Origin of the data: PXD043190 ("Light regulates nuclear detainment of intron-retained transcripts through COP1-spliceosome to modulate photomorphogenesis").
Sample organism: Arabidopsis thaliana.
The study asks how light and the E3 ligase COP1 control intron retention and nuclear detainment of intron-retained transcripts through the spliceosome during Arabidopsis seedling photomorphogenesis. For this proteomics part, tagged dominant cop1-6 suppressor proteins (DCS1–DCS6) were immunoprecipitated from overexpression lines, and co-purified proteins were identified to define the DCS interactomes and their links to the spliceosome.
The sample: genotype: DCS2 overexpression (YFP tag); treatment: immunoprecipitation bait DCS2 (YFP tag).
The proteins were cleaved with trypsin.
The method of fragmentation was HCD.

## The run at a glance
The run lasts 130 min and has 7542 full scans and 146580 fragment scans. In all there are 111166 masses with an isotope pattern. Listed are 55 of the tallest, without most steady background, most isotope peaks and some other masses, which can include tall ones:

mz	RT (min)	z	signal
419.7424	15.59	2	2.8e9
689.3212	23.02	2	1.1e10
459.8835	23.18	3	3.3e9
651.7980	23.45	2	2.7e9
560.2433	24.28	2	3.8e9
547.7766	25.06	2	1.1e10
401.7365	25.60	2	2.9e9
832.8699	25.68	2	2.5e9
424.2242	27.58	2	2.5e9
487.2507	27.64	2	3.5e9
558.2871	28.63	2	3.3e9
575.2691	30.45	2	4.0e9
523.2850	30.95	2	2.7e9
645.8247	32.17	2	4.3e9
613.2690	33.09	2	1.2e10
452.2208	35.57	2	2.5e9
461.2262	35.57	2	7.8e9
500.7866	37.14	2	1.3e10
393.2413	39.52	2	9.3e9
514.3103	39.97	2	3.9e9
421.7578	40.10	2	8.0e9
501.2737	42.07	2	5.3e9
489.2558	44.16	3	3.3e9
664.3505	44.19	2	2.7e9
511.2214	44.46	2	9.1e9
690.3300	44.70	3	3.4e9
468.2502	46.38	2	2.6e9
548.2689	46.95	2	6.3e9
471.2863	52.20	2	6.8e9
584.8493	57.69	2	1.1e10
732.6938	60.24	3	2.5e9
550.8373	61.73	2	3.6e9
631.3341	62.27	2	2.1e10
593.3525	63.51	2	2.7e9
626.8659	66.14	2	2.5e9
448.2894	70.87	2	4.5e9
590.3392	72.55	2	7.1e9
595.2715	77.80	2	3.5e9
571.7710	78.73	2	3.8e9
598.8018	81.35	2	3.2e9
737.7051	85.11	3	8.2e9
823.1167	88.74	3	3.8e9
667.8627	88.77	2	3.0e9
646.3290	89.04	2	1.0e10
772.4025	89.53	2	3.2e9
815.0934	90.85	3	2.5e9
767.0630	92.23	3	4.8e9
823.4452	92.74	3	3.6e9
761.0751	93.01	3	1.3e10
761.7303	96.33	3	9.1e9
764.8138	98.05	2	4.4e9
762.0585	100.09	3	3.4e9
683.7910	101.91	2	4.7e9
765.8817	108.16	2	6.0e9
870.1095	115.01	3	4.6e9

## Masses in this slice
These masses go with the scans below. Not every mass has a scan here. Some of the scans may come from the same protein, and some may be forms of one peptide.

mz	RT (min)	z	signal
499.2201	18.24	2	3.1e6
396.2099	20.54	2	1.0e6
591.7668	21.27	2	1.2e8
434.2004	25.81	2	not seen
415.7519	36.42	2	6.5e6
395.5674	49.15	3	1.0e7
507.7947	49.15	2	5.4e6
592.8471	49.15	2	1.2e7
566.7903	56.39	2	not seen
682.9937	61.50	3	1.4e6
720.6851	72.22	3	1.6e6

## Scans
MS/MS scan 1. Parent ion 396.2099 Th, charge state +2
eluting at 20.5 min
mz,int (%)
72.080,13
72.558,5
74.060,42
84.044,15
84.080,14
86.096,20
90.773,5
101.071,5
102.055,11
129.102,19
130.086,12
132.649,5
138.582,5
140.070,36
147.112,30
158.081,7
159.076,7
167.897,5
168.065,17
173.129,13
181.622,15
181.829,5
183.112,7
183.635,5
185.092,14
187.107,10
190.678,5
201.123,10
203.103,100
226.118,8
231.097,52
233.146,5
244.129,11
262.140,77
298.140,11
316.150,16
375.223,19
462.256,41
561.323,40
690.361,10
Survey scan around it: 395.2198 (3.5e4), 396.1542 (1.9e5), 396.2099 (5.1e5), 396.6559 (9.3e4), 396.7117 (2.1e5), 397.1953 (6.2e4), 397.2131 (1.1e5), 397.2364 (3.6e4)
Rank 1: TEVSIDK
How sure: high
From: Transmembrane protein, putative (DUF2358) (At1g65230, Q8L604)
Peak assignments:
- 147.112: y1
- 262.140: y2
- 375.223: y3
- 462.256: y4
- 561.323: y5
- 690.361: y6
- 231.097: b2
- 129.102: y1-H2O
- 130.086: y1-NH3
- 244.129: y2-H2O
- 74.060: a1
- 203.103: a2
- 173.129: int(SI-CO)
- 183.112: int(SI-H2O)
- 187.107: int(VS)
- 201.123: int(SI)
- 298.140: int(EVS-H2O)
- 316.150: int(EVS)
- 72.080: imm(V)
- 84.044: imm(E-H2O)
- 84.080: imm(K-NH3)
- 86.096: imm(L/I)
- 102.055: imm(E)

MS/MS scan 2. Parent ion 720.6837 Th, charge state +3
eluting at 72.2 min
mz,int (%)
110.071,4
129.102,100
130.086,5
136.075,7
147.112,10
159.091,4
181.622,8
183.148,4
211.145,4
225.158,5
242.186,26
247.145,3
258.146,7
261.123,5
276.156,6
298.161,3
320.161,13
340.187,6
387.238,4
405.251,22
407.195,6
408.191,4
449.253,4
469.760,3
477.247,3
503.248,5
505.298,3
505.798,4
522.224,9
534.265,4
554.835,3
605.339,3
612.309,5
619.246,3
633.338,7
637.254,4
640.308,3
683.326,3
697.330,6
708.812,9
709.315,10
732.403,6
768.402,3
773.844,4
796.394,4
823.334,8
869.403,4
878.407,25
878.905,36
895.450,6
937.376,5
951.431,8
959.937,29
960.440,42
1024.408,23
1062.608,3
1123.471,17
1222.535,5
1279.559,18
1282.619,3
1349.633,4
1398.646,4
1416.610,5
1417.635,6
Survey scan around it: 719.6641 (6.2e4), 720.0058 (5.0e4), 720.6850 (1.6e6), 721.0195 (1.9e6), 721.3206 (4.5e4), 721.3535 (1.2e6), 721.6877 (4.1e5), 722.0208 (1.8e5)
Rank 1: LKYPIEHGVVSNWDDMEK
How sure: high
From: Actin-8 (ACT8, Q96293) (or a close relative)
Peak assignments:
- 147.112: y1
- 276.156: y2
- 407.195: y3
- 522.224: y4
- 637.254: y5
- 823.334: y6
- 937.376: y7
- 1024.408: y8
- 1123.471: y9
- 1222.535: y10
- 1279.559: y11
- 1416.610: y12
- 708.812: y12++
- 878.407: y15++
- 959.937: y16++
- 242.186: b2
- 405.251: b3
- 469.760: b8++
- 129.102: y1-H2O
- 130.086: y1-NH3
- 258.146: y2-H2O
- 619.246: y5-H2O
- 869.403: y15-H2O++
- 951.431: y16-NH3++
- 225.158: b2-NH3
- 387.238: b3-H2O
- 183.148: int(PI-CO)
- 211.145: int(PI)
- 261.123: int(YP)
- 340.187: int(PIE)
- 477.247: int(PIEH)
- 503.248: int(YPIE)
- 534.265: int(PIEHG)
- 633.338: int(PIEHGV)
- 110.071: imm(H)
- 136.075: imm(Y)
- 159.091: imm(W)
- 709.315: y12++ iso1
- 878.905: y15++ iso1
- 960.440: y16++ iso1

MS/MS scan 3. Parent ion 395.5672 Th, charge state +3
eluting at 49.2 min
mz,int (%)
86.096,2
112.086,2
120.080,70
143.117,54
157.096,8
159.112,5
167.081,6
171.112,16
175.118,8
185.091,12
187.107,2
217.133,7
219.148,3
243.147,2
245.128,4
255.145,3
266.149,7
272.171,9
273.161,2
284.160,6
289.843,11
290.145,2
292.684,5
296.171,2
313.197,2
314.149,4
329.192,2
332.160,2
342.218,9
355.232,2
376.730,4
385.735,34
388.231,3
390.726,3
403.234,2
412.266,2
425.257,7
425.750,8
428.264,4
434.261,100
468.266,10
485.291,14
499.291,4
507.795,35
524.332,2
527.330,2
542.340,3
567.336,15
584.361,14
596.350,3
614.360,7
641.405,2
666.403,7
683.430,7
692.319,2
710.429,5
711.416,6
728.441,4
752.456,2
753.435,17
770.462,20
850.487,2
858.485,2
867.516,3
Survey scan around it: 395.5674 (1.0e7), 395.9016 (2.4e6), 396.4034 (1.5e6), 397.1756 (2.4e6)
Rank 1: AVFPSVVGRPR
How sure: high
From: Actin-8 (ACT8, Q96293) (or a close relative)
Peak assignments:
- 175.118: y1
- 272.171: y2
- 485.291: y4
- 243.147: y4++
- 584.361: y5
- 292.684: y5++
- 683.430: y6
- 342.218: y6++
- 770.462: y7
- 385.735: y7++
- 867.516: y8
- 434.261: y8++
- 289.843: y8+++
- 507.795: y9++
- 171.112: b2
- 255.145: y2-NH3
- 468.266: y4-NH3
- 567.336: y5-NH3
- 666.403: y6-NH3
- 752.456: y7-H2O
- 753.435: y7-NH3
- 376.730: y7-H2O++
- 850.487: y8-NH3
- 425.257: y8-H2O++
- 425.750: y8-NH3++
- 143.117: a2
- 157.096: int(VG)
- 159.112: int(SV-CO)
- 167.081: int(PS-H2O)
- 185.091: int(PS)
- 187.107: int(SV)
- 217.133: int(FP-CO)
- 245.128: int(FP)
- 266.149: int(PSV-H2O)
- 284.160: int(PSV)
- 313.197: int(VGR)
- 314.149: int(FPS-H2O)
- 332.160: int(FPS)
- 412.266: int(VVGR)
- 596.350: int(PSVVGR)
- 112.086: imm(R-NH3)
- 120.080: imm(F)

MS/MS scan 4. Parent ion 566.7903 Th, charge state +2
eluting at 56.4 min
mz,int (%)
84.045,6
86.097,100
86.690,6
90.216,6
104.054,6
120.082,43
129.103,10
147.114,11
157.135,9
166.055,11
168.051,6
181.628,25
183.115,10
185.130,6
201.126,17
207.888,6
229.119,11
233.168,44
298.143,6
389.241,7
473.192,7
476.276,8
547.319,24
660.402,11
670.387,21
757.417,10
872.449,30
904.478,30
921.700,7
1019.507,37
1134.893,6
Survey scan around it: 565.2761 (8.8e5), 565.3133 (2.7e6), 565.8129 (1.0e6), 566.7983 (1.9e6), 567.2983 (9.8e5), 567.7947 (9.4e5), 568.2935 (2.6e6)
Rank 1: IDDEIASLEK
How sure: high
From: Thioredoxin domain-containing protein 9 homolog (At2g18990, O64628)
Peak assignments:
- 147.114: y1
- 389.241: y3
- 476.276: y4
- 547.319: y5
- 660.402: y6
- 904.478: y8
- 1019.507: y9
- 229.119: b2
- 473.192: b4
- 129.103: y1-H2O
- 201.126: a2
- 157.135: int(IA-CO)
- 185.130: int(IA)
- 84.045: imm(E-H2O)
- 86.097: imm(L/I)

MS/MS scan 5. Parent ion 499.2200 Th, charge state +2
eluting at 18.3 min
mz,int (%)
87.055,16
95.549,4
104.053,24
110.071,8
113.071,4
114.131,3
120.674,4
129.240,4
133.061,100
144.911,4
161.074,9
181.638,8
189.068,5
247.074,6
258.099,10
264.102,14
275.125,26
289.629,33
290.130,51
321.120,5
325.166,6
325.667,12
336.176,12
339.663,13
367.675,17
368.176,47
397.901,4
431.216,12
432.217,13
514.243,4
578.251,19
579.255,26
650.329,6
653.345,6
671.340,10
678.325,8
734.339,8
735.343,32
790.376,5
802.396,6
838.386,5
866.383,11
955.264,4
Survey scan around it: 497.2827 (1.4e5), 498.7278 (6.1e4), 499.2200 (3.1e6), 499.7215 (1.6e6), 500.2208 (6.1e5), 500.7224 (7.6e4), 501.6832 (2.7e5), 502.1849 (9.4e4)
Rank 1: HHGVM[Oxidation]VGMN
How sure: high
From: Actin-8 (ACT8, Q96293) (or a close relative)
Peak assignments:
- 133.061: y1
- 264.102: y2
- 321.120: y3
- 275.125: b2
- 431.216: b4
- 578.251: b5
- 289.629: b5++
- 734.339: b7
- 367.675: b7++
- 247.074: y2-NH3
- 161.074: int(GM-CO)
- 189.068: int(GM)
- 87.055: imm(N)
- 104.053: imm(M)
- 110.071: imm(H)

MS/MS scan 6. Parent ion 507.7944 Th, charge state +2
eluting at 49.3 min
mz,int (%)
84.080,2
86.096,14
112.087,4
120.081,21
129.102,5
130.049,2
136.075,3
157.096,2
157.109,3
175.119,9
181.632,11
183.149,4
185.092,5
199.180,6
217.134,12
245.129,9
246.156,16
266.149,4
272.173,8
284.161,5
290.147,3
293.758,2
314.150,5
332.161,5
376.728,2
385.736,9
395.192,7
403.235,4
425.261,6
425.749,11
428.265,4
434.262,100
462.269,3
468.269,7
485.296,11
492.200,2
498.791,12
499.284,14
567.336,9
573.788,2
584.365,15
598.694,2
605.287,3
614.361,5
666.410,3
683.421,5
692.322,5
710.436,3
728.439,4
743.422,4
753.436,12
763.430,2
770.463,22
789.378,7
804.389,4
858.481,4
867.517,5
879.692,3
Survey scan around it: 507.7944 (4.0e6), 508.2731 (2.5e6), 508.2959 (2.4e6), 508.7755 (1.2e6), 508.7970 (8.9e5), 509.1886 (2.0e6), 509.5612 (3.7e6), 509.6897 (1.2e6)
Against scan 3, the neutral mass is about 170.11 Da lighter. The two peak together, so the shorter may have broken off the longer in the ion source. Recurring here: that scan's y1, y2, y4, y5, y7, y7++, y8 and y8++.
Rank 1: FPSVVGRPR
How sure: high
From: Actin-8 (ACT8, Q96293) (or a close relative)
Peak assignments:
- 175.119: y1
- 272.173: y2
- 485.296: y4
- 584.365: y5
- 770.463: y7
- 385.736: y7++
- 867.517: y8
- 434.262: y8++
- 245.129: b2
- 332.161: b3
- 743.422: b7
- 157.109: y1-H2O
- 468.269: y4-NH3
- 567.336: y5-NH3
- 666.410: y6-NH3
- 753.436: y7-NH3
- 376.728: y7-H2O++
- 425.261: y8-H2O++
- 425.749: y8-NH3++
- 314.150: b3-H2O
- 217.134: a2
- 498.791: p-H2O++
- 499.284: p-NH3++
- 129.102: int(VG-CO)
- 157.096: int(VG)
- 185.092: int(PS)
- 266.149: int(PSV-H2O)
- 284.161: int(PSV)
- 112.087: imm(R-NH3)
- 120.081: imm(F)

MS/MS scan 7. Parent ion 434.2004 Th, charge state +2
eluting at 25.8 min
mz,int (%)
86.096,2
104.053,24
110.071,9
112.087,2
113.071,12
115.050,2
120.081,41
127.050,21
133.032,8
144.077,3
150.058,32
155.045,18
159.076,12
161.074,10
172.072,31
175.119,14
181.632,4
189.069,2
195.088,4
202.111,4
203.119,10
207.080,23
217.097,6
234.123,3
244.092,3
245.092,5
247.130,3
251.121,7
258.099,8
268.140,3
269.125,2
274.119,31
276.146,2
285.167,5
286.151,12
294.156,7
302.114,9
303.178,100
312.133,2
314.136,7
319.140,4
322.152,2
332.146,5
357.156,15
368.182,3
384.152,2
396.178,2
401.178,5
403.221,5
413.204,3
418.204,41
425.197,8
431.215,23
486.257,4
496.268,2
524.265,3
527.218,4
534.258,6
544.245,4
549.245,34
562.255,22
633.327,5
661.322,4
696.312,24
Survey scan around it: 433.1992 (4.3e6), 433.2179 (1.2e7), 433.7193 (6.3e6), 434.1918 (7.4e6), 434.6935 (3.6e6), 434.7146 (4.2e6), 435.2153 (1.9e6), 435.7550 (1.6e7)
Rank 1: HHGVMVGM
How sure: high
From: Actin-8 (ACT8, Q96293) (or a close relative)
Peak assignments:
- 150.058: y1
- 207.080: y2
- 332.146: b3
- 431.215: b4
- 562.255: b5
- 661.322: b6
- 189.069: y2-H2O
- 314.136: b3-H2O
- 413.204: b4-H2O
- 544.245: b5-H2O
- 247.130: a2
- 403.221: a4
- 534.258: a5
- 633.327: a6
- 425.197: p-H2O++
- 294.156: int(HGV)
- 104.053: imm(M)
- 110.071: imm(H)

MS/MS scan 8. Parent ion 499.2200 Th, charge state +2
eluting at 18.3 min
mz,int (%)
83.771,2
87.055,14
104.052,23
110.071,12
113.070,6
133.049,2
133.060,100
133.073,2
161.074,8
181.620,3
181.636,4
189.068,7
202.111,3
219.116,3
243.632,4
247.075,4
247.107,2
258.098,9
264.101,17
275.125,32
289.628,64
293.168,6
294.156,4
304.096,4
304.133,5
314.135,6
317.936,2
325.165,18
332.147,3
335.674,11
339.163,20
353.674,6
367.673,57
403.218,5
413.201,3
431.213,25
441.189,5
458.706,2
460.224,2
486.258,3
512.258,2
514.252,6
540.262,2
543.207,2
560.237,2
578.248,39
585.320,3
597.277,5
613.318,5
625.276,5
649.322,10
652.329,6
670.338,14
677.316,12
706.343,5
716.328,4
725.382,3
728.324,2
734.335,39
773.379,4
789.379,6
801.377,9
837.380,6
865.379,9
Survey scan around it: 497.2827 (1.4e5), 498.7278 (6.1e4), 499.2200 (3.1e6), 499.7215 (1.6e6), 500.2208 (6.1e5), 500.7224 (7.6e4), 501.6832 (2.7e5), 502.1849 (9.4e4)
Same precursor as scan 5 and at about the same time. Recurring here: that scan's b2, b4, b5, b5++, b7, b7++, y1 and y2.
Rank 1: HHGVM[Oxidation]VGMN
How sure: high
From: Actin-8 (ACT8, Q96293) (or a close relative)
Peak assignments:
- 133.060: y1
- 264.101: y2
- 275.125: b2
- 332.147: b3
- 431.213: b4
- 578.248: b5
- 289.628: b5++
- 677.316: b6
- 339.163: b6++
- 734.335: b7
- 367.673: b7++
- 865.379: b8
- 247.075: y2-NH3
- 304.096: y3-NH3
- 314.135: b3-H2O
- 413.201: b4-H2O
- 514.252: b5-CH4SO
- 560.237: b5-H2O
- 613.318: b6-CH4SO
- 670.338: b7-CH4SO
- 716.328: b7-H2O
- 801.377: b8-CH4SO
- 403.218: a4
- 649.322: a6
- 706.343: a7
- 837.380: a8
- 161.074: int(GM-CO)
- 189.068: int(GM)
- 294.156: int(HGV)
- 304.133: int(GVM[Oxidation])
- 441.189: int(HGVM[Oxidation])
- 87.055: imm(N)
- 104.052: imm(M)
- 110.071: imm(H)

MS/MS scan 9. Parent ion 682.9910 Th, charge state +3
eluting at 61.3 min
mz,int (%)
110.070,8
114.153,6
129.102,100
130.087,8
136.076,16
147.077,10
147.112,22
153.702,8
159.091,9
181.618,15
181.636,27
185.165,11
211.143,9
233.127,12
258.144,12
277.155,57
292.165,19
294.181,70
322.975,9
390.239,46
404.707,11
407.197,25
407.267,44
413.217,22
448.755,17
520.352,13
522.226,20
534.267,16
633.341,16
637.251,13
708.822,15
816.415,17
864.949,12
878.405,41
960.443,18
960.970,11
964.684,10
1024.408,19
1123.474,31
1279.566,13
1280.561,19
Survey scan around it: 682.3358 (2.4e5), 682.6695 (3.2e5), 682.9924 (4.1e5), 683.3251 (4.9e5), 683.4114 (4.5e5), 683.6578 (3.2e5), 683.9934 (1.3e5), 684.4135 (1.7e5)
Relative to scan 2, the neutral mass is about 113.08 Da lighter. The peaks in common include that scan's y3, y4, y5, y8, y9, y11, y12++ and y15++. Moved by the same mass, divided by the ion's charge: that scan's b3 to 292.165 (b2 here), b8++ to 413.217 (b7++ here).
Rank 1: KYPIEHGVVSNWDDMEK
How sure: high
From: Actin-8 (ACT8, Q96293) (or a close relative)
Peak assignments:
- 147.112: y1
- 407.197: y3
- 522.226: y4
- 637.251: y5
- 1024.408: y8
- 1123.474: y9
- 1279.566: y11
- 708.822: y12++
- 878.405: y15++
- 292.165: b2
- 413.217: b7++
- 129.102: y1-H2O
- 130.087: y1-NH3
- 258.144: y2-H2O
- 404.707: b7-NH3++
- 534.267: int(PIEHG)
- 633.341: int(PIEHGV)
- 110.070: imm(H)
- 136.076: imm(Y)
- 159.091: imm(W)
- 1280.561: y11 iso1

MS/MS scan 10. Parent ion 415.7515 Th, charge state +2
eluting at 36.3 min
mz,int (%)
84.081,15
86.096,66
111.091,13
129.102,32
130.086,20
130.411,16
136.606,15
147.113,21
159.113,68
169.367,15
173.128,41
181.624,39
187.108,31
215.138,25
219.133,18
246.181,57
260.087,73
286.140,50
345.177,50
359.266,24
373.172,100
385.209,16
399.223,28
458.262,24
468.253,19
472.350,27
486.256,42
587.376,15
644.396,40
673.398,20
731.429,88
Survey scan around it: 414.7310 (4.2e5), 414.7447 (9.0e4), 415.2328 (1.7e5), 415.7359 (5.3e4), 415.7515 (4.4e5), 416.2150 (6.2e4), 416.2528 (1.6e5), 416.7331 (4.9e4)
Rank 1: VSGDLIVK
How sure: high
From: Transmembrane protein, putative (DUF2358) (At1g65230, Q8L604)
Peak assignments:
- 147.113: y1
- 246.181: y2
- 359.266: y3
- 472.350: y4
- 587.376: y5
- 644.396: y6
- 731.429: y7
- 187.108: b2
- 129.102: y1-H2O
- 130.086: y1-NH3
- 159.113: a2
- 260.087: int(SGD)
- 286.140: int(GDL)
- 373.172: int(SGDL)
- 399.223: int(GDLI)
- 84.081: imm(K-NH3)
- 86.096: imm(L/I)

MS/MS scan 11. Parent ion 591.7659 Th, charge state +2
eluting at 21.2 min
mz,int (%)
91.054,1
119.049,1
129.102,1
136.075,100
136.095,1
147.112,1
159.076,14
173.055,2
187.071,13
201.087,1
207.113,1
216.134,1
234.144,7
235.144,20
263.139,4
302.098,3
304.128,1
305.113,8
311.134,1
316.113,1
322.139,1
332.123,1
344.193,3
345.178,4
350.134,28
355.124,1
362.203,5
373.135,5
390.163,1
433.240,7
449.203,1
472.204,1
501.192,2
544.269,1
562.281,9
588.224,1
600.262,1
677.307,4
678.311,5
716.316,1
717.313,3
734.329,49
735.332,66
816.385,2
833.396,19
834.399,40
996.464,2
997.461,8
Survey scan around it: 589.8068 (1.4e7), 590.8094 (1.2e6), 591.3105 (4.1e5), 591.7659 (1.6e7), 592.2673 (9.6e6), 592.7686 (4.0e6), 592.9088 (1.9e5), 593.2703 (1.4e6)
Rank 1: DAYVGDEAQSK
How sure: high
From: Actin-8 (ACT8, Q96293) (or a close relative)
Peak assignments:
- 147.112: y1
- 234.144: y2
- 362.203: y3
- 433.240: y4
- 562.281: y5
- 677.307: y6
- 734.329: y7
- 833.396: y8
- 996.464: y9
- 187.071: b2
- 350.134: b3
- 449.203: b4
- 129.102: y1-H2O
- 216.134: y2-H2O
- 344.193: y3-H2O
- 345.178: y3-NH3
- 544.269: y5-H2O
- 716.316: y7-H2O
- 332.123: b3-H2O
- 159.076: a2
- 322.139: a3
- 173.055: int(GD)
- 201.087: int(EA)
- 235.144: int(YV-CO)
- 263.139: int(YV)
- 302.098: int(GDE)
- 316.113: int(DEA)
- 373.135: int(GDEA)
- 136.075: imm(Y)

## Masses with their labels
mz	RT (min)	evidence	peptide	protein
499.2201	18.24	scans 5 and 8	HHGVM[Oxidation]VGMN	ACT8 (or a close relative)
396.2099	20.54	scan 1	TEVSIDK	Transmembrane protein, putative (DUF2358) (Q8L604)
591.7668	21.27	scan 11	DAYVGDEAQSK	ACT8 (or a close relative)
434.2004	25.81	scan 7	HHGVMVGM	ACT8 (or a close relative)
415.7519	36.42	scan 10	VSGDLIVK	Transmembrane protein, putative (DUF2358) (Q8L604)
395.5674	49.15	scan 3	AVFPSVVGRPR	ACT8 (or a close relative)
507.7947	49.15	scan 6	FPSVVGRPR	ACT8 (or a close relative)
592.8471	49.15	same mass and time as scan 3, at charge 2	AVFPSVVGRPR	ACT8 (or a close relative)
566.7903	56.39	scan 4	IDDEIASLEK	At2g18990
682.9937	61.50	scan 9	KYPIEHGVVSNWDDMEK	ACT8 (or a close relative)
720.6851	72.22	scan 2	LKYPIEHGVVSNWDDMEK	ACT8 (or a close relative)

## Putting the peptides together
- Scans 1 and 10: 2 peptides of Transmembrane protein, putative (DUF2358) (At1g65230, Q8L604). These scans cover residues 46-52 and 167-174 of its 286 residues.
- Scans 2, 3, 5, 6, 7, 8, 9 and 11: 7 peptides of Actin-8 (ACT8, Q96293). These scans cover residues 31-50, 53-63 and 69-86 of its 377 residues. Each could also come from a close relative.